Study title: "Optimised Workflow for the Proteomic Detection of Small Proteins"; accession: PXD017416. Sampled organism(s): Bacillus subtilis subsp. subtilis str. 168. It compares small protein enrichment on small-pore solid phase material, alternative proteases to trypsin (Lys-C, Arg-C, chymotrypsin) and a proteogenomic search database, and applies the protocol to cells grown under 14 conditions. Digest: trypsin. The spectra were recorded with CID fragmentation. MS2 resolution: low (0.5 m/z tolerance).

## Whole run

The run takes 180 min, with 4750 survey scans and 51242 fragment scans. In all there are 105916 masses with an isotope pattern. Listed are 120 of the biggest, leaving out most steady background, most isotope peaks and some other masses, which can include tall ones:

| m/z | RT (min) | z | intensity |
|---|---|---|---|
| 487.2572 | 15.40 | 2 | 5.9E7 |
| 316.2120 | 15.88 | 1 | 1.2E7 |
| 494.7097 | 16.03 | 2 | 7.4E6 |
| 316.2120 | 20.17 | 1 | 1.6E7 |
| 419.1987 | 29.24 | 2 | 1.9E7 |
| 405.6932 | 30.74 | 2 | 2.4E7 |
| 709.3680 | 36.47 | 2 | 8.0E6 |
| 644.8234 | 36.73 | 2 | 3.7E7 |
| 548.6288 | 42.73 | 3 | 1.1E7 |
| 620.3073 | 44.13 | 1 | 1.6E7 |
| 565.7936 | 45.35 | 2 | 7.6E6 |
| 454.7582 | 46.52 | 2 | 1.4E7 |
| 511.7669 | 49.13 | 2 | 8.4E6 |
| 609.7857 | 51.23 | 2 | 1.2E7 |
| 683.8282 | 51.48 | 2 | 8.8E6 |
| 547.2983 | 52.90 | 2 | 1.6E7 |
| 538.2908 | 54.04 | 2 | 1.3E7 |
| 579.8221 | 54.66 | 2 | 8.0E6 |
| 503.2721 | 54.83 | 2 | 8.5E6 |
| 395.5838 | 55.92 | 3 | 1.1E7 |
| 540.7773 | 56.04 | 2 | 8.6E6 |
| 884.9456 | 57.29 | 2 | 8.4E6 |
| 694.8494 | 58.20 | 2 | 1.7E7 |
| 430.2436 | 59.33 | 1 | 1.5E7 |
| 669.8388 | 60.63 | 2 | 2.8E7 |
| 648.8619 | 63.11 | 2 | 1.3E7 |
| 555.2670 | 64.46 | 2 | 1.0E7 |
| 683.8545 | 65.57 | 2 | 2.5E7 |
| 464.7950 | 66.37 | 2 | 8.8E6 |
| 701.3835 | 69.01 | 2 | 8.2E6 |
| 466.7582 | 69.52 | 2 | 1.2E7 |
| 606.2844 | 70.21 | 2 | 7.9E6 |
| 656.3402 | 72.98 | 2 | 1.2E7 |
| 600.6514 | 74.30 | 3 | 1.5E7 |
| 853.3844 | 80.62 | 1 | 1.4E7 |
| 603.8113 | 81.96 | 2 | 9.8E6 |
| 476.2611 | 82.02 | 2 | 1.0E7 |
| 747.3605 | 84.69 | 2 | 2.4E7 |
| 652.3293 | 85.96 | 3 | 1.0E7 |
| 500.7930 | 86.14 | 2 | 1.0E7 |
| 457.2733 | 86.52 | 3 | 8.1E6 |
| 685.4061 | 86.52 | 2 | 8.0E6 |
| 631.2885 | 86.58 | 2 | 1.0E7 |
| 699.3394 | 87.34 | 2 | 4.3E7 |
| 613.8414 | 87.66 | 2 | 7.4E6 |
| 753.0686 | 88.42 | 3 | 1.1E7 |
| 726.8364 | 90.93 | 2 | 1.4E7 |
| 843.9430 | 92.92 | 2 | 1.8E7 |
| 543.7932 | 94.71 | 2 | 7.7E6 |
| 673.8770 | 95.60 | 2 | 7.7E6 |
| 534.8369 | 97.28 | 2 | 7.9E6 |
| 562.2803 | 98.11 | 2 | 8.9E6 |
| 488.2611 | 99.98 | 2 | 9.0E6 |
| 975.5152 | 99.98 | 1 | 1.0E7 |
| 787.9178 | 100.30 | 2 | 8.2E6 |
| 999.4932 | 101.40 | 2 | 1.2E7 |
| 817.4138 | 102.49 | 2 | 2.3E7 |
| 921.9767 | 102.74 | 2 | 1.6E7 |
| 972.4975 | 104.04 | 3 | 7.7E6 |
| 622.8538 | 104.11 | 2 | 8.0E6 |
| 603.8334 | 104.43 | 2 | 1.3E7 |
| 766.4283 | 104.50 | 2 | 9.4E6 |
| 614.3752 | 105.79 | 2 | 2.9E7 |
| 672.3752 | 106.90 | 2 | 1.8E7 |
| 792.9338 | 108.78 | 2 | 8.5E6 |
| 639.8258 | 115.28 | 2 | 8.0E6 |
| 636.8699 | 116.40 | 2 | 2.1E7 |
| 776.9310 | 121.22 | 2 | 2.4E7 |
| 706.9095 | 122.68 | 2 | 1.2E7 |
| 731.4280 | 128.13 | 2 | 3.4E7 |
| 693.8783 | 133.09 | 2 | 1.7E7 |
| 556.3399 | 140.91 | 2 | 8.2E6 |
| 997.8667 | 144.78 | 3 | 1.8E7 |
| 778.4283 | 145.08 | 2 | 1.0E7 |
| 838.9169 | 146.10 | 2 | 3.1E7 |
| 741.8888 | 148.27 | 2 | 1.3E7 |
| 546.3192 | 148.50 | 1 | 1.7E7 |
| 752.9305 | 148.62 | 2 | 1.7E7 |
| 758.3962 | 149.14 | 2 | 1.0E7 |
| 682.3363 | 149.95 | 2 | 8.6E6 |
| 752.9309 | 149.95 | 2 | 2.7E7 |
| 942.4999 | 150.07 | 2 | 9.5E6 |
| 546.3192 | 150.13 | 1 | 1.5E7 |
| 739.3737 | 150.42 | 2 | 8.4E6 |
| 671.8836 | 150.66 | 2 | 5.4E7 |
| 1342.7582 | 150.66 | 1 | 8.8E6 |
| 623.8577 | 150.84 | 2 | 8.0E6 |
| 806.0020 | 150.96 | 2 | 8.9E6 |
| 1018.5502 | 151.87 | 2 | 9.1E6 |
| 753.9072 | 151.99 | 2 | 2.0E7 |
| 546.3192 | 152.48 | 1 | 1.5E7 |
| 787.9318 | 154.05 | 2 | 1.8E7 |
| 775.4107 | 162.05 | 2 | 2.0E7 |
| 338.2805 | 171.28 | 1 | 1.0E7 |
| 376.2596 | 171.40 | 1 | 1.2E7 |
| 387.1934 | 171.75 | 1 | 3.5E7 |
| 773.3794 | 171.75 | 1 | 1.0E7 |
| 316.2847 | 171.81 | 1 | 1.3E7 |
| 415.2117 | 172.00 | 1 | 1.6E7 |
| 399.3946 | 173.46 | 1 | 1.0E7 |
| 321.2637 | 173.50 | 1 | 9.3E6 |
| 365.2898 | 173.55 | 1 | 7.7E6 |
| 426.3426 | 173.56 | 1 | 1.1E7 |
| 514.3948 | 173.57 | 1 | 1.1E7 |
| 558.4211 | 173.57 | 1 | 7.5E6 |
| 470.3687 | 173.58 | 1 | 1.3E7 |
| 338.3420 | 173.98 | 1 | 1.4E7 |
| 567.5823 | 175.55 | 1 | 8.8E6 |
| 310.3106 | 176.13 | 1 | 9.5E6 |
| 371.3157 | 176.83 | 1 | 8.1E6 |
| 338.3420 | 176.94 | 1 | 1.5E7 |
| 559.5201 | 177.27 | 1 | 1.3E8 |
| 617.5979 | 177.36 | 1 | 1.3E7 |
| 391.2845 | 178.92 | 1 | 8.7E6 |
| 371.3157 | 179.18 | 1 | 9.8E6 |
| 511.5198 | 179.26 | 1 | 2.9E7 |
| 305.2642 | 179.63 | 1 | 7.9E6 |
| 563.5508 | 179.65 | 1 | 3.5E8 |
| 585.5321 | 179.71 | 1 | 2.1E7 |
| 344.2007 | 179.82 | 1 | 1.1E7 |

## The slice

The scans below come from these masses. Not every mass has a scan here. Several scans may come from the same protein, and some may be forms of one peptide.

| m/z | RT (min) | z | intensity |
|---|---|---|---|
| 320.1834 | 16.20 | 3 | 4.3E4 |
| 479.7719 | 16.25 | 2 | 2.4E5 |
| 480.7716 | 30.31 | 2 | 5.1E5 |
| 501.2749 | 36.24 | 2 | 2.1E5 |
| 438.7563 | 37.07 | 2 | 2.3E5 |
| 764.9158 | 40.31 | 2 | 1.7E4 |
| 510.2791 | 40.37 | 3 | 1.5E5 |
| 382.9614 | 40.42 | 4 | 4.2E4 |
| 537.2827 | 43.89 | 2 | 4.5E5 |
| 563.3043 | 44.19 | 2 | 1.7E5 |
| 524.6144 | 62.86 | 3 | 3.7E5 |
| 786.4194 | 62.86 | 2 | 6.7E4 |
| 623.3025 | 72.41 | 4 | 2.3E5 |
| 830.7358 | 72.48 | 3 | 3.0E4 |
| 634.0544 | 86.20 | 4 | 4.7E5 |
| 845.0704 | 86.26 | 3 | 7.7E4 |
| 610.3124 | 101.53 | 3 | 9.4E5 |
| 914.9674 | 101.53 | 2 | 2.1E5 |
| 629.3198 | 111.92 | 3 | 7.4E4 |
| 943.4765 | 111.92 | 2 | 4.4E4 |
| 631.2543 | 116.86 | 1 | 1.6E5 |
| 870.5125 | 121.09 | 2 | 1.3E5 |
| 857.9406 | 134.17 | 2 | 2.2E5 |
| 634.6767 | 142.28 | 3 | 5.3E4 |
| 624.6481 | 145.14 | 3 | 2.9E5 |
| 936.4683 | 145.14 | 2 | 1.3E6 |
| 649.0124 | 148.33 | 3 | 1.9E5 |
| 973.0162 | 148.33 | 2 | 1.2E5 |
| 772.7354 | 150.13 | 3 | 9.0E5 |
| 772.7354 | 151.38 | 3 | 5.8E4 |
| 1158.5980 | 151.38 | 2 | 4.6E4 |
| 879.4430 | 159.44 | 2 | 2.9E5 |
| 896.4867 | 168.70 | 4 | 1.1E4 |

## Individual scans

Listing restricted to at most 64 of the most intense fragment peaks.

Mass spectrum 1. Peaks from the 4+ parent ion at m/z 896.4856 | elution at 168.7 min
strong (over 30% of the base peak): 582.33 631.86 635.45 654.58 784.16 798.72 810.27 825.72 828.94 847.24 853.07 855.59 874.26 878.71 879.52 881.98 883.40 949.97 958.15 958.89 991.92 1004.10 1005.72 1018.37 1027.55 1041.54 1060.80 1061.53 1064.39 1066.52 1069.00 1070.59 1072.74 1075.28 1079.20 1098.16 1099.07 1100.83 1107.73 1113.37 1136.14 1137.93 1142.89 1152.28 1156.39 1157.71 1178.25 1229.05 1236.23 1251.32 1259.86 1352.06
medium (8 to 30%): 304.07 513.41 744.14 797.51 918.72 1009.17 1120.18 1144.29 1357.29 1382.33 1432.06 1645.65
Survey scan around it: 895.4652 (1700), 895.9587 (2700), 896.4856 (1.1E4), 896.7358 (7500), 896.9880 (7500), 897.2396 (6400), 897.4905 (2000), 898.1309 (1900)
Peptide call: (+43.01)-EMLPIVDKPTIQYIIEEAVEAGIEDIIIVTGK
Confidence: very low
Alternatives: EMLPIVDK(+43.01)PTIQYIIEEAVEAGIEDIIIVTGK, very low
The site of the modification is ambiguous.
From: UTP--glucose-1-phosphate uridylyltransferase (gtaB, Q05852), if the peptide is right
Fragment ions for the first candidate: 304.07 b2, 828.94 y16²⁺, 949.97 y18²⁺, 1064.39 b18²⁺, 1066.52 b9, 1100.83 y10, 1137.93 y31³⁺, 1152.28 y21²⁺, 1157.71 y11, 1178.25 b20²⁺

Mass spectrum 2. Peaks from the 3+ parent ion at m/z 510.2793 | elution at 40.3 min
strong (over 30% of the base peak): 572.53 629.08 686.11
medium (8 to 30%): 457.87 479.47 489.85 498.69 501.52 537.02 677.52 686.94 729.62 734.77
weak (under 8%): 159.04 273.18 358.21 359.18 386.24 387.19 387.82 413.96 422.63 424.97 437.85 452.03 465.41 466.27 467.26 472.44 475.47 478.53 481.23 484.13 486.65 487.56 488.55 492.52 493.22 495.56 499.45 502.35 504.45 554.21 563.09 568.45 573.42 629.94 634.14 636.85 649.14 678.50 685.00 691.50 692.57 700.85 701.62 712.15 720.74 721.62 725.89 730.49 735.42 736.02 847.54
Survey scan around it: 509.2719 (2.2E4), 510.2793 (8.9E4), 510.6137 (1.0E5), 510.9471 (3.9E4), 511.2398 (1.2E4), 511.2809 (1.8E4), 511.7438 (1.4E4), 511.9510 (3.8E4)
Peptide call: ASNLADIHYIRQK
Confidence: high
From: UTP--glucose-1-phosphate uridylyltransferase (gtaB, Q05852)
Fragment ions: 159.04 b2, 273.18 b3, 386.24 b4, 387.19 b4+i, 457.87 y11³⁺, 479.47 y7²⁺, 493.22 b9²⁺, 537.02 y8²⁺, 554.21 b6-H2O, 572.53 y9²⁺, 629.08 y10²⁺, 686.11 y11²⁺, 729.62 y12²⁺

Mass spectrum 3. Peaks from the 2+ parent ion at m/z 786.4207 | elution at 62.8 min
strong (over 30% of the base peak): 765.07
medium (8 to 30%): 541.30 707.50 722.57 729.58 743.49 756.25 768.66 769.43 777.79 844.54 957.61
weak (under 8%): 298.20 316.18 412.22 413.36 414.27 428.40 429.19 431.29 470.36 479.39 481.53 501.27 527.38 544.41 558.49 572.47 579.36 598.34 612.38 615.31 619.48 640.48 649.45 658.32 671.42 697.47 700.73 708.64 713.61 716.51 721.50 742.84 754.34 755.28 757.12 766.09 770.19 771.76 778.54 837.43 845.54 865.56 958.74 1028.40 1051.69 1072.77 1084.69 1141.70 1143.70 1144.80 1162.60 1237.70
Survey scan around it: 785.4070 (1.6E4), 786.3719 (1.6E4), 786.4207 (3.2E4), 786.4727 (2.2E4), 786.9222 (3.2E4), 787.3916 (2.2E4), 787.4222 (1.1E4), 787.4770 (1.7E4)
Against scan 2, this peptide measures about 43.01 Da heavier. Recurring here: scan 2's y7²⁺ and y12²⁺. Shifted by that mass: scan 2's b3 to 316.18, b4 to 429.19.
Peptide call: (+43.01)-ASNLADIHYIRQK
Confidence: medium
From: UTP--glucose-1-phosphate uridylyltransferase (gtaB, Q05852), if the peptide is right
Fragment ions: 298.20 b3-H2O, 316.18 b3, 412.22 b4-NH3, 413.36 y3-H2O, 429.19 b4, 431.29 y3, 479.39 y7²⁺, 527.38 y4-NH3, 544.41 y4, 598.34 b6-NH3, 615.31 b6, 707.50 y5, 708.64 y5+i, 729.58 y12²⁺, 777.79 p-H2O²⁺, 837.43 a8, 844.54 y6, 845.54 y6+i, 865.56 b8, 957.61 y7, 958.74 y7+i, 1072.77 y8, 1141.70 b10, 1143.70 y9, 1144.80 y9+i

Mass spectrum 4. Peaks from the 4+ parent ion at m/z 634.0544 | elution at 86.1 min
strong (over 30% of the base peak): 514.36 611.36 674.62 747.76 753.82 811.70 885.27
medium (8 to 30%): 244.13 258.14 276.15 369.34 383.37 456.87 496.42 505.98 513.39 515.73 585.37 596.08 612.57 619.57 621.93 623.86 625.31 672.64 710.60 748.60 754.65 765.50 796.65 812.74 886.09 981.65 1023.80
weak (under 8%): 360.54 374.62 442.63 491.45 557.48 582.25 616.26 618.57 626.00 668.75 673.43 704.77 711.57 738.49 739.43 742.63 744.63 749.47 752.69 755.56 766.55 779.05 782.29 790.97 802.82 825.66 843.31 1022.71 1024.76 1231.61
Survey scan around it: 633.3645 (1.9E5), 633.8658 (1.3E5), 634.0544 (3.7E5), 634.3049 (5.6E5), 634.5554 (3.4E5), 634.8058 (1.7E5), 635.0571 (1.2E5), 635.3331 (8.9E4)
Peptide call: (+43.01)-RAIEDHFDYSPELERNLEEK
Confidence: medium
From: UTP--glucose-1-phosphate uridylyltransferase (gtaB, Q05852), if the peptide is right
Fragment ions: 258.14 y2-H2O, 276.15 y2, 383.37 b6²⁺, 456.87 b7²⁺, 513.39 b4, 514.36 b8²⁺, 596.08 b9²⁺, 611.36 b5-NH3, 672.64 y11²⁺, 674.62 y16³⁺, 710.60 b17³⁺, 752.69 b12²⁺, 753.82 y12²⁺ or b18³⁺, 765.50 b6, 766.55 b6+i, 796.65 b19³⁺, 811.70 y13²⁺, 885.27 y14²⁺

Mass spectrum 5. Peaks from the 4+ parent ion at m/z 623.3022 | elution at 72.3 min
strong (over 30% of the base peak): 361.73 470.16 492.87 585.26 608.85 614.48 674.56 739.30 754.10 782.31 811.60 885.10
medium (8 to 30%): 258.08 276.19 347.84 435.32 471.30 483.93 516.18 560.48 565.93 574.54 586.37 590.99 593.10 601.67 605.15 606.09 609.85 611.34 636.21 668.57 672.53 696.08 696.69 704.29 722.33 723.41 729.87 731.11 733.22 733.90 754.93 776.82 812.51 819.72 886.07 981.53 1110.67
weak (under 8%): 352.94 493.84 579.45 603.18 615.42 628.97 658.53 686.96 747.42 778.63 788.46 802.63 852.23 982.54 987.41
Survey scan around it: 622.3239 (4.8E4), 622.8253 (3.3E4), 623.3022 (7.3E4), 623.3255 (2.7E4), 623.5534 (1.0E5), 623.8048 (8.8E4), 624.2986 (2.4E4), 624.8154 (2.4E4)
Peptide call: RAIEDHFDYSPELERNLEEK
Confidence: high
From: UTP--glucose-1-phosphate uridylyltransferase (gtaB, Q05852)
Fragment ions: 258.08 y2-H2O, 276.19 y2, 361.73 b6²⁺, 435.32 b7²⁺, 470.16 b4, 471.30 b4+i, 492.87 b8²⁺, 574.54 b9²⁺, 585.26 b5, 586.37 b5+i, 608.85 b10-H2O²⁺, 628.97 y10²⁺, 636.21 y15³⁺, 658.53 b16³⁺, 672.53 y11²⁺, 674.56 y16³⁺, 696.08 b17³⁺, 704.29 b6-H2O, 722.33 b6, 731.11 b12²⁺, 739.30 b18³⁺, 754.10 y12²⁺, 782.31 b19³⁺, 788.46 y6, 811.60 y13²⁺, 885.10 y14²⁺, 987.41 b16²⁺

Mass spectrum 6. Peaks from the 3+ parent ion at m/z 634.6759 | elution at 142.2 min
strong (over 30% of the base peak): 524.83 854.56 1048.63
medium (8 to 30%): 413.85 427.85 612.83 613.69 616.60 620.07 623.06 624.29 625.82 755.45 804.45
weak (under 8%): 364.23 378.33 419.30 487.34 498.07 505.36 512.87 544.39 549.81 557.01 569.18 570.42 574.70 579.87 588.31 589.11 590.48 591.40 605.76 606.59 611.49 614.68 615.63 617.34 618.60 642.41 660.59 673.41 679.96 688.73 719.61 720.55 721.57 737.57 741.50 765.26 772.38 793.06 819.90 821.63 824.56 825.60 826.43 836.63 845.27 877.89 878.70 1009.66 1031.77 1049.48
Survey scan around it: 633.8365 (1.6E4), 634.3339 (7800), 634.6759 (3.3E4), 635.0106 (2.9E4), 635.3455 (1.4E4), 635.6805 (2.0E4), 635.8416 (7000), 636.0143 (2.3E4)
Peptide call: ELRDQLVPFMEGLLNK
Confidence: high
From: UTP--glucose-1-phosphate uridylyltransferase (gtaB, Q05852)
Fragment ions: 427.85 b7²⁺, 487.34 y4, 524.83 y9²⁺, 544.39 y5, 549.81 b9²⁺, 642.41 b5, 673.41 y6, 679.96 b11²⁺, 755.45 b6, 804.45 y7, 854.56 b7, 1048.63 y9, 1049.48 y9+i

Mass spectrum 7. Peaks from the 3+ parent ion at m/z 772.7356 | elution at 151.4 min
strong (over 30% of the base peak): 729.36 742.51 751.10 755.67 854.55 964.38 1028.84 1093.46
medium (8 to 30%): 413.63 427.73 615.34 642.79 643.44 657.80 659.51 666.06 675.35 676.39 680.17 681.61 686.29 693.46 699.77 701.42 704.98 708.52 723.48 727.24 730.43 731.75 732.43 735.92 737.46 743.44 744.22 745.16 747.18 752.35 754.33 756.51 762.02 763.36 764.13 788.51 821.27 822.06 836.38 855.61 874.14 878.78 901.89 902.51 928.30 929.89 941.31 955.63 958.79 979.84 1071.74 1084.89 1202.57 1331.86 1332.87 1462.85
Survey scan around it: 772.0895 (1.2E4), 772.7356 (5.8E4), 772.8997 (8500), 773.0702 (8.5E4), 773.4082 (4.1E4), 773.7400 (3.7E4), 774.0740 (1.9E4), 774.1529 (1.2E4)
Against scan 6, this peptide measures about 414.18 Da heavier. Recurring here: scan 6's b6, b7 and b11²⁺. Moved by the same mass: that scan's y5 to 958.79 (y8 here), y9 to 1462.85 (y12 here).
Peptide call: ELRDQLVPFMEGLLNK(+43.01)EEI
Confidence: fairly high
From: UTP--glucose-1-phosphate uridylyltransferase (gtaB, Q05852)
Fragment ions: 615.34 b10²⁺, 643.44 b16³⁺, 675.35 y5, 680.17 b11²⁺, 708.52 b12²⁺, 729.36 b18³⁺, 737.46 b6-H2O, 755.67 b6, 756.51 b6+i, 788.51 y6, 854.55 b7, 855.61 b7+i, 878.78 b15²⁺, 958.79 y8, 964.38 b16²⁺, 1028.84 b17²⁺, 1093.46 b18²⁺, 1462.85 y12

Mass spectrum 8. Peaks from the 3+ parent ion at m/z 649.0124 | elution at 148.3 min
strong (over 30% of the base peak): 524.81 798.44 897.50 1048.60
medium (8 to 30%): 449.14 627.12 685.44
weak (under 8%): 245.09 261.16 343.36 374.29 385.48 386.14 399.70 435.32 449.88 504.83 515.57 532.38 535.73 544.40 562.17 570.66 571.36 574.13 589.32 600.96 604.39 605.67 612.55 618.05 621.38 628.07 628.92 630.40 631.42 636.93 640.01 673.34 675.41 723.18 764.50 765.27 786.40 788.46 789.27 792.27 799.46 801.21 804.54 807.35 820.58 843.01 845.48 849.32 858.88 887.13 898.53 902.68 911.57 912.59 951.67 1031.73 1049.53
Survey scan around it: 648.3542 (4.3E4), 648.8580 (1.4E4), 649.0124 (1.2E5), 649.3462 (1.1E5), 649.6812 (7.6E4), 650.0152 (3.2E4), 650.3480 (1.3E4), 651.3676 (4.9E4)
Compared with scan 6, this peptide measures about 43.01 Da heavier. Recurring here: that scan's y5, y6, y7, y9 and y9²⁺. Moved by the same mass, divided by the ion's charge: scan 6's b5 to 685.44, b6 to 798.44, b7 to 897.50, b7²⁺ to 449.14.
Peptide call: (+43.01)-ELRDQLVPFMEGLLNK
Confidence: fairly high
From: UTP--glucose-1-phosphate uridylyltransferase (gtaB, Q05852)
Fragment ions: 261.16 y2, 399.70 b6²⁺, 449.14 b7²⁺, 524.81 y9²⁺, 544.40 y5, 636.93 b10²⁺, 673.34 y6, 685.44 b5, 798.44 b6, 799.46 b6+i, 804.54 y7, 843.01 b14²⁺, 897.50 b7, 898.53 b7+i, 1048.60 y9, 1049.53 y9+i

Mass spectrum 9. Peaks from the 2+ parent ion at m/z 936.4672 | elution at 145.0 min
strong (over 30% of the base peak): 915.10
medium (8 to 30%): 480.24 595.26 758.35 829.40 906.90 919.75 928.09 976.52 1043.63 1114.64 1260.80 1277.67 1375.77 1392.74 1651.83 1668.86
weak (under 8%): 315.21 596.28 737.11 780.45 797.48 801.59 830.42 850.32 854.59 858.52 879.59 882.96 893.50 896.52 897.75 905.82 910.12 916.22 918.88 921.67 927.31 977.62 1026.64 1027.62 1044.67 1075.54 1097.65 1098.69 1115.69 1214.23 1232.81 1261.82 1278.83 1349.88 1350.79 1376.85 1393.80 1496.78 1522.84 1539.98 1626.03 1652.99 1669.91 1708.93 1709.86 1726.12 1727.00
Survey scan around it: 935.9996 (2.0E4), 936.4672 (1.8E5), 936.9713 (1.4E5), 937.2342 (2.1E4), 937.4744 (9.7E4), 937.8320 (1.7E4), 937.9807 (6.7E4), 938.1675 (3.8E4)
Peptide call: (+43.01)-LNEIQRVFAYDFEGK
Confidence: fairly high
From: UTP--glucose-1-phosphate uridylyltransferase (gtaB, Q05852)
Fragment ions: 315.21 y3-H2O, 480.24 y4, 595.26 y5, 596.28 y5+i, 737.11 y12²⁺, 758.35 y6, 780.45 b6-NH3, 797.48 b6, 801.59 y13²⁺, 829.40 y7, 830.42 y7+i, 858.52 y14²⁺, 879.59 b7-NH3, 896.52 b7, 976.52 y8, 977.62 y8+i, 1026.64 b8-NH3, 1027.62 b8-NH3+i, 1043.63 b8, 1044.67 b8+i, 1075.54 y9, 1097.65 b9-NH3, 1098.69 b9-NH3+i, 1114.64 b9, 1115.69 b9+i, 1260.80 b10-NH3, 1261.82 b10-NH3+i, 1277.67 b10, 1278.83 b10+i, 1375.77 b11-NH3, 1376.85 b11-NH3+i, 1392.74 b11, 1393.80 b11+i, 1522.84 b12-NH3, 1651.83 b13-NH3, 1652.99 b13-NH3+i, 1668.86 b13, 1669.91 b13+i, 1708.93 b14-NH3, 1709.86 b14-NH3+i

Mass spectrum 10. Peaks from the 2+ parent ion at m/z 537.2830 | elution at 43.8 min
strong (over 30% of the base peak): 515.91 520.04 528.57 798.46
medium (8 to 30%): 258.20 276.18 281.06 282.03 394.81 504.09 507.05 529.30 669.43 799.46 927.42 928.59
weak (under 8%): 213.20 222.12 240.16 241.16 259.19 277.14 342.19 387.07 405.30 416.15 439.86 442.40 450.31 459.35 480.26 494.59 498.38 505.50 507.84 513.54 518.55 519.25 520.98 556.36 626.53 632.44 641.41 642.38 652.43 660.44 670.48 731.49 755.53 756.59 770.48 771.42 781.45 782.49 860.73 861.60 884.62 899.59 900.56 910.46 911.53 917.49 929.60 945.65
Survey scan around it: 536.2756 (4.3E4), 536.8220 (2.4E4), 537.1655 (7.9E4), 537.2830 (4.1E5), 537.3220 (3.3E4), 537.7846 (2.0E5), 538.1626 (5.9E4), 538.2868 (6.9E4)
Peptide call: (+43.01)-LERNLEEK
Confidence: fairly high
From: UTP--glucose-1-phosphate uridylyltransferase (gtaB, Q05852) (or a close relative)
Fragment ions: 258.20 a2 or y2-H2O, 276.18 y2, 394.81 y6²⁺, 405.30 y3, 442.40 b3, 459.35 y7²⁺, 528.57 p-H2O²⁺, 556.36 b4, 641.41 a5, 669.43 b5, 670.48 b5+i, 771.42 y6-NH3, 781.45 b6-NH3, 782.49 b6-NH3+i, 798.46 b6, 799.46 b6+i, 910.46 b7-NH3, 911.53 b7-NH3+i, 917.49 y7, 927.42 b7, 928.59 b7+i

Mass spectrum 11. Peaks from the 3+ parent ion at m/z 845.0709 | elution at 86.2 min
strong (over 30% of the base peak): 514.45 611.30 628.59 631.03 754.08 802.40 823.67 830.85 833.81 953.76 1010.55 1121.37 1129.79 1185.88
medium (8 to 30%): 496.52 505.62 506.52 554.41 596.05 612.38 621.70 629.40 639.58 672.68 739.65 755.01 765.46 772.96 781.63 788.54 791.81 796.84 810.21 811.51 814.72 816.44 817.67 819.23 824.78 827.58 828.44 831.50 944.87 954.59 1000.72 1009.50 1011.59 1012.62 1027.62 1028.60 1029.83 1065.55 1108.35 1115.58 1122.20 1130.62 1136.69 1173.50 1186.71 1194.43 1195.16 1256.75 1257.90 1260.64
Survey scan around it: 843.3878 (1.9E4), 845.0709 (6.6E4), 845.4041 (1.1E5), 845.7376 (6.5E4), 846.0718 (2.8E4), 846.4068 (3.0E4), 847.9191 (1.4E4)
Compared with scan 5, this peptide measures about 43.01 Da heavier. Shared peaks include that scan's y6, y12²⁺ and y13²⁺. Shifted by that mass, divided by the ion's charge: scan 5's b6 to 765.46, b8²⁺ to 514.45, b9²⁺ to 596.05.
Peptide call: (+43.01)-RAIEDHFDYSPELERNLEEK
Confidence: medium
From: UTP--glucose-1-phosphate uridylyltransferase (gtaB, Q05852), if the peptide is right
Fragment ions: 514.45 b8²⁺, 596.05 b9²⁺, 611.30 b5-NH3, 612.38 b5-NH3+i, 628.59 y10²⁺ or b5, 639.58 b10²⁺, 672.68 y11²⁺ or b16³⁺, 754.08 y12²⁺, 765.46 b6, 788.54 y6, 811.51 y13²⁺, 953.76 y15²⁺, 1009.50 b8-H2O, 1027.62 b8, 1028.60 b8+i, 1129.79 b18²⁺, 1173.50 b9-NH3, 1194.43 b19²⁺, 1256.75 y10, 1257.90 y10+i

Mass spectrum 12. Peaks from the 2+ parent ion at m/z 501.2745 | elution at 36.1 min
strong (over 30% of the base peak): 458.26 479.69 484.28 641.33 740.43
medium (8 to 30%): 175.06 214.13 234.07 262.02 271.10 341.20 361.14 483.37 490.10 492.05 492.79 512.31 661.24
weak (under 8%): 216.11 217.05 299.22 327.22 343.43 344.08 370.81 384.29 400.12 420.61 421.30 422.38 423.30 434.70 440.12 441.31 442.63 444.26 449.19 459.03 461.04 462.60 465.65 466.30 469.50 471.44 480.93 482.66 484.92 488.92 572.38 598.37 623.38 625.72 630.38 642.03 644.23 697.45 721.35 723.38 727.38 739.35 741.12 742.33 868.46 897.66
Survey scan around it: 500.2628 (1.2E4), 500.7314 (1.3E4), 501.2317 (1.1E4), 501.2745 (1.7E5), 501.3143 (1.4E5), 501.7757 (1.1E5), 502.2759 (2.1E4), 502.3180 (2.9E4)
Peptide call: NFVEK(+43.01)PPK
Confidence: fairly high
From: UTP--glucose-1-phosphate uridylyltransferase (gtaB, Q05852)
Fragment ions: 234.07 a2, 262.02 b2, 341.20 y3, 344.08 b3-NH3, 361.14 b3, 444.26 y7²⁺, 490.10 b4, 492.05 p-H2O²⁺, 512.31 y4, 623.38 y5-H2O, 641.33 y5, 644.23 b5-NH3, 661.24 b5, 723.38 y6-NH3, 740.43 y6

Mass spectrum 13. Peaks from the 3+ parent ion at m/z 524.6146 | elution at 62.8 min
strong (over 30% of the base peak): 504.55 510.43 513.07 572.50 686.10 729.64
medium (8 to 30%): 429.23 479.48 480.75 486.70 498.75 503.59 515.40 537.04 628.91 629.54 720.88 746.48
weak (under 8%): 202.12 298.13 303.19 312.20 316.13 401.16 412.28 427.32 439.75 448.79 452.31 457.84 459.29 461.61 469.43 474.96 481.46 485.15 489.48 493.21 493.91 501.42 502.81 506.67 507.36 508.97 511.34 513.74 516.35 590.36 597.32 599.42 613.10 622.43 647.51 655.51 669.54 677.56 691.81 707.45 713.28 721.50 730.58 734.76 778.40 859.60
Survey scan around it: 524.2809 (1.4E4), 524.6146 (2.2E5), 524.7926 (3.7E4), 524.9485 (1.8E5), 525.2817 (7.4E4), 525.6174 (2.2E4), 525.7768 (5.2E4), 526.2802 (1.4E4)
Against scan 2, this peptide measures about 43.01 Da heavier. Shared peaks include that scan's y7²⁺, y8²⁺, y9²⁺, y10²⁺, y11²⁺ and y12²⁺. Shifted by that mass: scan 2's b3 to 316.13, b4 to 429.23.
Peptide call: (+43.01)-ASNLADIHYIRQK
Confidence: medium
From: UTP--glucose-1-phosphate uridylyltransferase (gtaB, Q05852), if the peptide is right
Fragment ions: 298.13 b3-H2O, 316.13 b3, 429.23 b4, 479.48 y7²⁺, 480.75 y12-H2O³⁺, 486.70 y12³⁺, 537.04 y8²⁺, 572.50 y9²⁺, 628.91 y10²⁺, 686.10 y11²⁺, 720.88 y12-NH3²⁺ or y12-H2O²⁺, 729.64 y12²⁺

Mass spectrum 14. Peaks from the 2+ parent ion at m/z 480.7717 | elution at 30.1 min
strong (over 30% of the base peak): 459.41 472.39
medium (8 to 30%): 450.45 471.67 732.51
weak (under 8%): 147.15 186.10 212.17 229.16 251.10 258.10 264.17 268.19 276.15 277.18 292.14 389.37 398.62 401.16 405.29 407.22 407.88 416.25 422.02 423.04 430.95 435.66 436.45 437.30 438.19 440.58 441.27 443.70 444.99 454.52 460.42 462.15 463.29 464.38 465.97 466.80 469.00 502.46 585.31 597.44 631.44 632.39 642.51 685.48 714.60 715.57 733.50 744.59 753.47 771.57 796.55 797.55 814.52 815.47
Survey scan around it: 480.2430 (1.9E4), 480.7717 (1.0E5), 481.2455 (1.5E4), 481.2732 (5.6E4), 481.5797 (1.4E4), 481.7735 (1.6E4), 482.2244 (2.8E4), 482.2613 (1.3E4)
Peptide call: (+43.01)-GKTELLEK
Confidence: fairly high
From: UTP--glucose-1-phosphate uridylyltransferase (gtaB, Q05852)
Fragment ions: 276.15 y2, 430.95 y7²⁺, 459.41 b4, 460.42 b4+i, 471.67 p-H2O²⁺, 502.46 y4, 631.44 y5, 632.39 y5+i, 685.48 b6, 714.60 y6-H2O, 715.57 y6-H2O+i, 732.51 y6, 733.50 y6+i, 814.52 b7, 815.47 b7+i

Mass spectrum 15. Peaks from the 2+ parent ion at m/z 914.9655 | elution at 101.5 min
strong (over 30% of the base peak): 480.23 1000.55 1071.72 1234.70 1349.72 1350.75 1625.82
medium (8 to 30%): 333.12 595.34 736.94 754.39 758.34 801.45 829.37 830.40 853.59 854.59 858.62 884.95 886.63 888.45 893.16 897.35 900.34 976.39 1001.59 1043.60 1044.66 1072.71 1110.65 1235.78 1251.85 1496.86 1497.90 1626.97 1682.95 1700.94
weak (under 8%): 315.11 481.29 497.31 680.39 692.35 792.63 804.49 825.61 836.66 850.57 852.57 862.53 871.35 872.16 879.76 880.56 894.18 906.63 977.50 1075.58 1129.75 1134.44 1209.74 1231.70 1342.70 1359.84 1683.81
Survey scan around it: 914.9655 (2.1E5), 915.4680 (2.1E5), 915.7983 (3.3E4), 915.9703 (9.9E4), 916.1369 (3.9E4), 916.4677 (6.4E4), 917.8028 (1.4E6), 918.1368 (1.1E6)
Compared with scan 9, this peptide measures about 43.00 Da lighter. The peaks in common include scan 9's y5, y6, y7, y8, y9, y12²⁺, y13²⁺ and y14²⁺. Shifted by that mass: that scan's b6 to 754.39, b7 to 853.59, b8 to 1000.55, b9 to 1071.72, b10 to 1234.70.
Peptide call: LNEIQRVFAYDFEGK
Confidence: high
From: UTP--glucose-1-phosphate uridylyltransferase (gtaB, Q05852)
Fragment ions: 315.11 y3-H2O, 333.12 y3, 480.23 y4, 481.29 y4+i, 595.34 y5, 680.39 y11²⁺, 736.94 y12²⁺, 754.39 b6, 758.34 y6, 792.63 y13-H2O²⁺, 801.45 y13²⁺, 825.61 a7, 829.37 y7, 830.40 y7+i, 853.59 b7, 854.59 b7+i, 858.62 y14²⁺, 976.39 y8, 977.50 y8+i, 1000.55 b8, 1001.59 b8+i, 1043.60 a9, 1071.72 b9, 1072.71 b9+i, 1075.58 y9, 1231.70 y10, 1234.70 b10, 1235.78 b10+i, 1342.70 y11-NH3, 1349.72 b11, 1350.75 b11+i, 1359.84 y11, 1496.86 b12, 1497.90 b12+i, 1625.82 b13, 1626.97 b13+i, 1682.95 b14, 1683.81 b14+i

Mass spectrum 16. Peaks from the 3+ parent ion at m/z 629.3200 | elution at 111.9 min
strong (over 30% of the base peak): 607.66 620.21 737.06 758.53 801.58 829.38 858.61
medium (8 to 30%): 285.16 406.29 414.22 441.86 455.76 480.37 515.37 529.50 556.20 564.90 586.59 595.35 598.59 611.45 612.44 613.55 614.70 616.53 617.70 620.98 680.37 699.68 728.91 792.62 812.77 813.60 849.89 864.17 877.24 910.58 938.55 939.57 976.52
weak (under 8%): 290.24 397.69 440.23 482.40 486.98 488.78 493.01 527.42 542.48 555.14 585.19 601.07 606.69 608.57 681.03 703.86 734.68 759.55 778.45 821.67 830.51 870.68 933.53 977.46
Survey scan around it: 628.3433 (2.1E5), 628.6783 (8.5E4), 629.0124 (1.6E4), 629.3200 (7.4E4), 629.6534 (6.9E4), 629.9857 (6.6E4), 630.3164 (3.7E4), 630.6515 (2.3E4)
Compared with scan 15, the neutral mass is about 57.02 Da heavier. Recurring here: scan 15's y5, y6, y7, y8, y11²⁺, y12²⁺, y13²⁺ and y14²⁺. Moved by the same mass: scan 15's b7 to 910.58.
Peptide call: (+57.02)-LNEIQRVFAYDFEGK
Confidence: fairly high
From: UTP--glucose-1-phosphate uridylyltransferase (gtaB, Q05852)
Fragment ions: 285.16 b2, 406.29 b6²⁺ or y7-H2O²⁺, 414.22 b3, 455.76 b7²⁺, 480.37 y4 or y8-NH3²⁺, 488.78 y8²⁺, 527.42 b4, 529.50 b8²⁺ or y9-H2O²⁺, 564.90 b9²⁺, 595.35 y5, 616.53 y10²⁺, 680.37 y11²⁺, 703.86 b11²⁺, 737.06 y12²⁺, 758.53 y6, 759.55 y6+i, 801.58 y13²⁺, 829.38 y7, 830.51 y7+i, 858.61 y14²⁺, 870.68 b14²⁺, 910.58 b7, 976.52 y8, 977.46 y8+i

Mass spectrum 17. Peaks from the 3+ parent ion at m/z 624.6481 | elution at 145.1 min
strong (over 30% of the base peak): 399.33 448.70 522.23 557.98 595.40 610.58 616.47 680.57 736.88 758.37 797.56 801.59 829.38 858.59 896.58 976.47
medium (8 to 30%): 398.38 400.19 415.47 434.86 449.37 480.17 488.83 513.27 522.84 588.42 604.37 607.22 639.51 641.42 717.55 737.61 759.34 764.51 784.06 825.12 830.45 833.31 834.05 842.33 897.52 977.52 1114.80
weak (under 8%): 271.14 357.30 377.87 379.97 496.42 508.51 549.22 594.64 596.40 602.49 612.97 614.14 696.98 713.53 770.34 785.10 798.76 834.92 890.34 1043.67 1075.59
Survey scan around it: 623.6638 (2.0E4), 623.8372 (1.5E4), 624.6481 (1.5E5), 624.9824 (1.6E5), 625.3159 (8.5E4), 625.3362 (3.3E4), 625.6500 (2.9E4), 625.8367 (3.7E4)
The same neutral mass as scan 9, in a different charge state and at about the same time. Recurring here: scan 9's y5, y6, y7, y8, y9, y12²⁺, y13²⁺ and y14²⁺.
Peptide call: (+43.01)-LNEIQRVFAYDFEGK
Confidence: fairly high
From: UTP--glucose-1-phosphate uridylyltransferase (gtaB, Q05852)
Fragment ions: 271.14 b2, 399.33 b6²⁺, 415.47 y7²⁺, 448.70 b7²⁺, 488.83 y8²⁺, 513.27 b4, 522.23 b8²⁺, 557.98 b9²⁺, 595.40 y5, 596.40 y5+i, 616.47 y10²⁺, 639.51 b10²⁺, 641.42 b5, 680.57 y11²⁺, 696.98 b11²⁺, 736.88 y12²⁺, 758.37 y6, 759.34 y6+i, 770.34 b12²⁺, 797.56 b6, 798.76 b6+i, 801.59 y13²⁺, 829.38 y7, 830.45 y7+i, 858.59 y14²⁺, 896.58 b7, 897.52 b7+i, 976.47 y8, 977.52 y8+i, 1043.67 b8, 1075.59 y9

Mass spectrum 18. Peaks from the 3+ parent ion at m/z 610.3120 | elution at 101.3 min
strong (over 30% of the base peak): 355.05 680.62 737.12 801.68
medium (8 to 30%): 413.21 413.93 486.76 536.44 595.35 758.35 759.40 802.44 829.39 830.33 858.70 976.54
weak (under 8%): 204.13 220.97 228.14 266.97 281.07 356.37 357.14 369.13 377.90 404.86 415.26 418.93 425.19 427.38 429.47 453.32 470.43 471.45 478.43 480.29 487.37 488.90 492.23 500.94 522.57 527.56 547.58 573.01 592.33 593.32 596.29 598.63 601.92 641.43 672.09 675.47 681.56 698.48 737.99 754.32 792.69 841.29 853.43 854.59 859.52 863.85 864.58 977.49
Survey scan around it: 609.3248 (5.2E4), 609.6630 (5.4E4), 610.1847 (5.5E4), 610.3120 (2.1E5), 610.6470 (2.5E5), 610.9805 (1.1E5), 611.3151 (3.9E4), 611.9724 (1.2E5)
The same neutral mass as scan 15, in a different charge state and at about the same time. Recurring here: scan 15's y5, y6, y7, y8, y11²⁺, y12²⁺, y13²⁺ and y14²⁺.
Peptide call: LNEIQRVFAYDFEGK
Confidence: high
From: UTP--glucose-1-phosphate uridylyltransferase (gtaB, Q05852)
Fragment ions: 204.13 y2, 228.14 b2, 357.14 b3, 415.26 y7²⁺, 427.38 b7²⁺, 470.43 b4, 480.29 y4, 488.90 y8²⁺, 500.94 b8²⁺, 536.44 b9²⁺, 595.35 y5, 596.29 y5+i, 675.47 b11²⁺, 680.62 y11²⁺, 737.12 y12²⁺, 758.35 y6, 759.40 y6+i, 801.68 y13²⁺, 829.39 y7, 830.33 y7+i, 853.43 b7, 854.59 b7+i, 858.70 y14²⁺, 976.54 y8, 977.49 y8+i

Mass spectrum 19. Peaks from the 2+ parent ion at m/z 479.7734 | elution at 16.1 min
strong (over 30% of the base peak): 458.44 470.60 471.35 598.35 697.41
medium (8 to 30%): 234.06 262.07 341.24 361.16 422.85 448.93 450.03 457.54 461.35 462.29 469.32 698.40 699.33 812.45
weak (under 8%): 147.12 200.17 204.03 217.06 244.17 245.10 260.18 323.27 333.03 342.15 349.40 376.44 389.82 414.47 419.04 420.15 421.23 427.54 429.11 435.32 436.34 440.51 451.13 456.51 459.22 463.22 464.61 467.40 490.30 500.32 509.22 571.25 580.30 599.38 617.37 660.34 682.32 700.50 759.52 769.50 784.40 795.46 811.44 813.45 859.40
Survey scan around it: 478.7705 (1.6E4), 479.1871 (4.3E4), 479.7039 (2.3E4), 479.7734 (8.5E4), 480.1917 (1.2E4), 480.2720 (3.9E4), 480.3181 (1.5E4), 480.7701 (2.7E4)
Compared with scan 12, the neutral mass is about 43.00 Da lighter. Recurring here: scan 12's b2, b3, b4 and y3. Moved by the same mass, divided by the ion's charge: scan 12's y4 to 469.32, y5 to 598.35, y6 to 697.41, y7²⁺ to 422.85.
Peptide call: NFVEKPPK
Confidence: high
From: UTP--glucose-1-phosphate uridylyltransferase (gtaB, Q05852)
Fragment ions: 147.12 y1, 234.06 a2, 245.10 b2-NH3, 262.07 b2, 323.27 y3-H2O, 341.24 y3, 361.16 b3, 422.85 y7²⁺, 469.32 y4, 470.60 p-H2O²⁺, 490.30 b4, 580.30 y5-H2O, 598.35 y5, 599.38 y5+i, 697.41 y6, 698.40 y6+i, 784.40 a7, 795.46 b7-NH3, 812.45 b7, 813.45 b7+i

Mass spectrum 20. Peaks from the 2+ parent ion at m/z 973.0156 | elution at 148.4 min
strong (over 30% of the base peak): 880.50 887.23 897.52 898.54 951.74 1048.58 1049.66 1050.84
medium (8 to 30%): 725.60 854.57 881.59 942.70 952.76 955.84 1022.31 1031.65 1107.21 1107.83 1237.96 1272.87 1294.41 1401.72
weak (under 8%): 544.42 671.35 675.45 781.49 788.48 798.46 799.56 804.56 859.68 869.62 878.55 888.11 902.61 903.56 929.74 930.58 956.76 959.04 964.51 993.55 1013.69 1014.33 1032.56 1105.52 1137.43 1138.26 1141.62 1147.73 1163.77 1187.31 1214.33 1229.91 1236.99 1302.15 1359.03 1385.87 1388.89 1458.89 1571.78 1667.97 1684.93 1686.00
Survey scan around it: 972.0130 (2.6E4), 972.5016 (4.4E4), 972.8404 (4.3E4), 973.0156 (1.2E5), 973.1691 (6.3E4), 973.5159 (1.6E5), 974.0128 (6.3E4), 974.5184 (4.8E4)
Same neutral mass as scan 8, in a different charge state and at about the same time. Recurring here: scan 8's b6, b7, y5, y7 and y9.
Peptide call: (+43.01)-ELRDQLVPFMEGLLNK
Confidence: medium
From: UTP--glucose-1-phosphate uridylyltransferase (gtaB, Q05852), if the peptide is right
Fragment ions: 544.42 y5, 781.49 b6-NH3, 798.46 b6, 804.56 y7, 869.62 a7, 880.50 b7-NH3, 881.59 b7-NH3+i, 887.23 y15²⁺, 897.52 b7, 898.54 b7+i, 951.74 y8, 952.76 y8+i, 1031.65 y9-NH3, 1032.56 y9-NH3+i, 1048.58 y9, 1049.66 y9+i, 1141.62 b9, 1147.73 y10, 1272.87 b10, 1388.89 y12, 1401.72 b11, 1571.78 b13, 1667.97 b14-NH3, 1684.93 b14, 1686.00 b14+i

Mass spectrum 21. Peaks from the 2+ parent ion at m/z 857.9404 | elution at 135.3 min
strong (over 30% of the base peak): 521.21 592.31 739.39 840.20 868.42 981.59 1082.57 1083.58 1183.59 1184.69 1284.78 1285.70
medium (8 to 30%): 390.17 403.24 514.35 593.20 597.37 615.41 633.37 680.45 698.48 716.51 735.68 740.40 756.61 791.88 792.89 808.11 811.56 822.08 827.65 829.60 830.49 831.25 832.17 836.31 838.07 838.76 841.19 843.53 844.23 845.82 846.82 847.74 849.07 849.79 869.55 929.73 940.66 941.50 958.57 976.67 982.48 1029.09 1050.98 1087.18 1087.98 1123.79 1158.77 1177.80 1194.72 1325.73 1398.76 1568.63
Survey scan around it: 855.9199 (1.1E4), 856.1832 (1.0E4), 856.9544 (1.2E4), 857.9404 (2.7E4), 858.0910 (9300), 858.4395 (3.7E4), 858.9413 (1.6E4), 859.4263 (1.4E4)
Peptide call: LGFITTTLEFAMQDK
Confidence: high
From: UTP--glucose-1-phosphate uridylyltransferase (gtaB, Q05852)
Fragment ions: 390.17 y3, 403.24 a4, 514.35 b5-H2O, 521.21 y4, 592.31 y5, 593.20 y5+i, 615.41 b6-H2O, 633.37 b6, 716.51 b7-H2O, 739.39 y6, 740.40 y6+i, 829.60 b8-H2O, 830.49 b8-H2O+i, 849.07 p-H2O²⁺, 868.42 y7, 869.55 y7+i, 958.57 b9-H2O, 976.67 b9, 981.59 y8, 982.48 y8+i, 1082.57 y9, 1083.58 y9+i, 1183.59 y10, 1184.69 y10+i, 1194.72 b11, 1284.78 y11, 1285.70 y11+i, 1325.73 b12

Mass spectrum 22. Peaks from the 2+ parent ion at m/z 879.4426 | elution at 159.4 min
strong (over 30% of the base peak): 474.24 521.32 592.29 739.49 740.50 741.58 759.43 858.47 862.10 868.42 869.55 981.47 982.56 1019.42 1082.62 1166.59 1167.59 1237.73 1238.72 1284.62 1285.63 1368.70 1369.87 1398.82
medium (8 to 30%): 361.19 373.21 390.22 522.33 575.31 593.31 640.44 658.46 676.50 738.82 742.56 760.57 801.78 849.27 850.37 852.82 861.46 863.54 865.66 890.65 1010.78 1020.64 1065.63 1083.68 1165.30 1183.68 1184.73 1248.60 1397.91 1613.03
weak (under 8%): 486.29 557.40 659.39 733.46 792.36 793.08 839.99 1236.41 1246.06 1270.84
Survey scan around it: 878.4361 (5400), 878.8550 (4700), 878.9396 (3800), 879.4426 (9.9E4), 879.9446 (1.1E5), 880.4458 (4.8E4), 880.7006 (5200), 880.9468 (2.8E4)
Relative to scan 21, the neutral mass is about 43.00 Da heavier. Recurring here: that scan's y4, y5, y6, y7, y8, y9, y10 and y11. Shifted by that mass: scan 21's b6 to 676.50, b9 to 1019.42, b11 to 1237.73, b12 to 1368.70.
Peptide call: (+43.01)-LGFITTTLEFAMQDK
Confidence: fairly high
From: UTP--glucose-1-phosphate uridylyltransferase (gtaB, Q05852)
Fragment ions: 361.19 b3, 373.21 y3-NH3, 390.22 y3, 474.24 b4, 521.32 y4, 522.33 y4+i, 557.40 b5-H2O, 575.31 b5, 592.29 y5, 593.31 y5+i, 658.46 b6-H2O, 676.50 b6, 739.49 y6, 759.43 b7-H2O, 760.57 b7-H2O+i, 792.36 y14-H2O²⁺, 850.37 y7-H2O, 868.42 y7, 869.55 y7+i, 890.65 b8, 981.47 y8, 982.56 y8+i, 1019.42 b9, 1082.62 y9, 1083.68 y9+i, 1166.59 b10, 1167.59 b10+i, 1183.68 y10, 1184.73 y10+i, 1237.73 b11, 1238.72 b11+i, 1284.62 y11, 1285.63 y11+i, 1368.70 b12, 1369.87 b12+i, 1397.91 y12

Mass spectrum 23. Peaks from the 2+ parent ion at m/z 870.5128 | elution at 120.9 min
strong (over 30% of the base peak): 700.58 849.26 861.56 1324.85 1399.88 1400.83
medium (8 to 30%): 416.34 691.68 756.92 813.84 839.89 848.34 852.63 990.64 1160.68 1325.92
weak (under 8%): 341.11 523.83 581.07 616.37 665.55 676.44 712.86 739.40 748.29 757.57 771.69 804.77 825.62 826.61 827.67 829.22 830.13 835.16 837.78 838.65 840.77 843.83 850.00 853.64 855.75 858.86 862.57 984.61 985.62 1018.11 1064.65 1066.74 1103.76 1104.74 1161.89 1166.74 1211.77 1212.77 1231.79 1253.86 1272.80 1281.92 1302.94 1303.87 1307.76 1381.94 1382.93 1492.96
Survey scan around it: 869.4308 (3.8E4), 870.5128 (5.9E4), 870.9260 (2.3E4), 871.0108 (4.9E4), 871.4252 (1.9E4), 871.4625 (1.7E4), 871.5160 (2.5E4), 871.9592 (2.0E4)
Peptide call: (+43.01)-AIIPAAGLGTRFLPATK
Confidence: fairly high
From: UTP--glucose-1-phosphate uridylyltransferase (gtaB, Q05852)
Fragment ions: 416.34 y4, 581.07 y11²⁺, 616.37 y12²⁺, 676.44 y6, 691.68 y14-H2O²⁺, 700.58 y14²⁺, 756.92 y15²⁺, 813.84 y16²⁺, 861.56 p-H2O²⁺, 990.64 y9, 1064.65 b11, 1103.76 y10, 1160.68 y11, 1211.77 b12, 1212.77 b12+i, 1231.79 y12, 1302.94 y13, 1307.76 b13-NH3, 1324.85 b13, 1325.92 b13+i, 1381.94 y14-H2O, 1399.88 y14, 1400.83 y14+i, 1492.96 b15

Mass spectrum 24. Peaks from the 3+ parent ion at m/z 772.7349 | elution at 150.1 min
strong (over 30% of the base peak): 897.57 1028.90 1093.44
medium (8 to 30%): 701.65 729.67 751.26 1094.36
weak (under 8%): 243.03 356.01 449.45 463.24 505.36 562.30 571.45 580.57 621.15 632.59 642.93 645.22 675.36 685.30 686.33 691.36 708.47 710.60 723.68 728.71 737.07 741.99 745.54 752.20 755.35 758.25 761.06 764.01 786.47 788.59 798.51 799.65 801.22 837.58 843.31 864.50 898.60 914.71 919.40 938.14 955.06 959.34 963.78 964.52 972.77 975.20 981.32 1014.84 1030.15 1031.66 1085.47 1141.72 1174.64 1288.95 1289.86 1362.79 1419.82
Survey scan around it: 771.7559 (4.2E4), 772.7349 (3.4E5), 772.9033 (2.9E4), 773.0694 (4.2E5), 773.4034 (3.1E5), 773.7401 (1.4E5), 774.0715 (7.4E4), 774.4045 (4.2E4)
Against scan 8, this peptide measures about 371.17 Da heavier. Recurring here: that scan's b5, b6, b7 and b14²⁺. Moved by the same mass, divided by the ion's charge: scan 8's y2 to 632.59 (y5 here), y9 to 1419.82 (y12 here), y9²⁺ to 710.60 (y12²⁺ here).
Peptide call: (+43.01)-ELRDQLVPFMEGLLNKEEI
Confidence: medium
From: UTP--glucose-1-phosphate uridylyltransferase (gtaB, Q05852), if the peptide is right
Fragment ions: 571.45 b9²⁺, 632.59 y5, 685.30 b5, 701.65 b11²⁺ or y12-H2O²⁺, 710.60 y12²⁺, 745.54 y6, 751.26 y13-H2O²⁺, 786.47 b13²⁺, 798.51 b6, 799.65 b6+i, 843.31 b14²⁺, 897.57 b7, 938.14 y16²⁺, 1028.90 b17²⁺, 1093.44 b18²⁺, 1141.72 b9, 1419.82 y12

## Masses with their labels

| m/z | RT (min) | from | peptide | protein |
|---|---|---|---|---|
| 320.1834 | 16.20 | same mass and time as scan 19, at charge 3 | NFVEKPPK | gtaB |
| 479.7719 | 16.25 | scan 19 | NFVEKPPK | gtaB |
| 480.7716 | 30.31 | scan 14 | (+43.01)-GKTELLEK | gtaB |
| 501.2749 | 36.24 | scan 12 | NFVEK(+43.01)PPK | gtaB |
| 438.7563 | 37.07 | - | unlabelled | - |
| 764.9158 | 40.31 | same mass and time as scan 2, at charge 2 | ASNLADIHYIRQK | gtaB |
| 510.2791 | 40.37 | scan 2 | ASNLADIHYIRQK | gtaB |
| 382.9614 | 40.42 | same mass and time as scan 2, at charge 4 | ASNLADIHYIRQK | gtaB |
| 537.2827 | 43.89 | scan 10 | (+43.01)-LERNLEEK | gtaB (or a close relative) |
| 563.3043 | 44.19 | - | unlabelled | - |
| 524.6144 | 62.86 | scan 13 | (+43.01)-ASNLADIHYIRQK (uncertain) | gtaB, if the peptide is right |
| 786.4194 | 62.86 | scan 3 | (+43.01)-ASNLADIHYIRQK (uncertain) | gtaB, if the peptide is right |
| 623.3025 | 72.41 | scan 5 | RAIEDHFDYSPELERNLEEK | gtaB |
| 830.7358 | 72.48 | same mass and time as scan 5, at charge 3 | RAIEDHFDYSPELERNLEEK | gtaB |
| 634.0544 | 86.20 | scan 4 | (+43.01)-RAIEDHFDYSPELERNLEEK (uncertain) | gtaB, if the peptide is right |
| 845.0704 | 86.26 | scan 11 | (+43.01)-RAIEDHFDYSPELERNLEEK (uncertain) | gtaB, if the peptide is right |
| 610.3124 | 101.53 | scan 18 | LNEIQRVFAYDFEGK | gtaB |
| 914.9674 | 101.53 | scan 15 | LNEIQRVFAYDFEGK | gtaB |
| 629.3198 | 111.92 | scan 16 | (+57.02)-LNEIQRVFAYDFEGK | gtaB |
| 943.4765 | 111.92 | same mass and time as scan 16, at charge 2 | (+57.02)-LNEIQRVFAYDFEGK | gtaB |
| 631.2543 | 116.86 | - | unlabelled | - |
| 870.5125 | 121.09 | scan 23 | (+43.01)-AIIPAAGLGTRFLPATK | gtaB |
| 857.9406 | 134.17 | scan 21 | LGFITTTLEFAMQDK | gtaB |
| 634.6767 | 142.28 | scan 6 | ELRDQLVPFMEGLLNK | gtaB |
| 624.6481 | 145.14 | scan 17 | (+43.01)-LNEIQRVFAYDFEGK | gtaB |
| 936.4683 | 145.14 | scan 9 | (+43.01)-LNEIQRVFAYDFEGK | gtaB |
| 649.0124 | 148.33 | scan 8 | (+43.01)-ELRDQLVPFMEGLLNK | gtaB |
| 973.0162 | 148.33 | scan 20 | (+43.01)-ELRDQLVPFMEGLLNK (uncertain) | gtaB, if the peptide is right |
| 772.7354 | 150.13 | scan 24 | (+43.01)-ELRDQLVPFMEGLLNKEEI (uncertain) | gtaB, if the peptide is right |
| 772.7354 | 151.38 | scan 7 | ELRDQLVPFMEGLLNK(+43.01)EEI | gtaB |
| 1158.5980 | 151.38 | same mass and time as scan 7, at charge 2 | ELRDQLVPFMEGLLNK(+43.01)EEI | gtaB |
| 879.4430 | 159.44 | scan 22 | (+43.01)-LGFITTTLEFAMQDK | gtaB |
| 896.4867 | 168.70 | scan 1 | (+43.01)-EMLPIVDKPTIQYIIEEAVEAGIEDIIIVTGK (only a guess) | gtaB, if the peptide is right |

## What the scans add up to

- Scans 2, 5, 6, 7, 8, 9, 10, 12, 14, 15, 16, 17, 18, 19, 21, 22 and 23: 10 peptides of UTP--glucose-1-phosphate uridylyltransferase (gtaB, Q05852). These scans cover residues 7-23, 62-89, 93-105, 187-194, 237-251 and 259-292 of its 292 residues. 1 of the peptides could also come from a close relative. Scans 1, 3, 4, 11, 13, 20 and 24 may belong here too.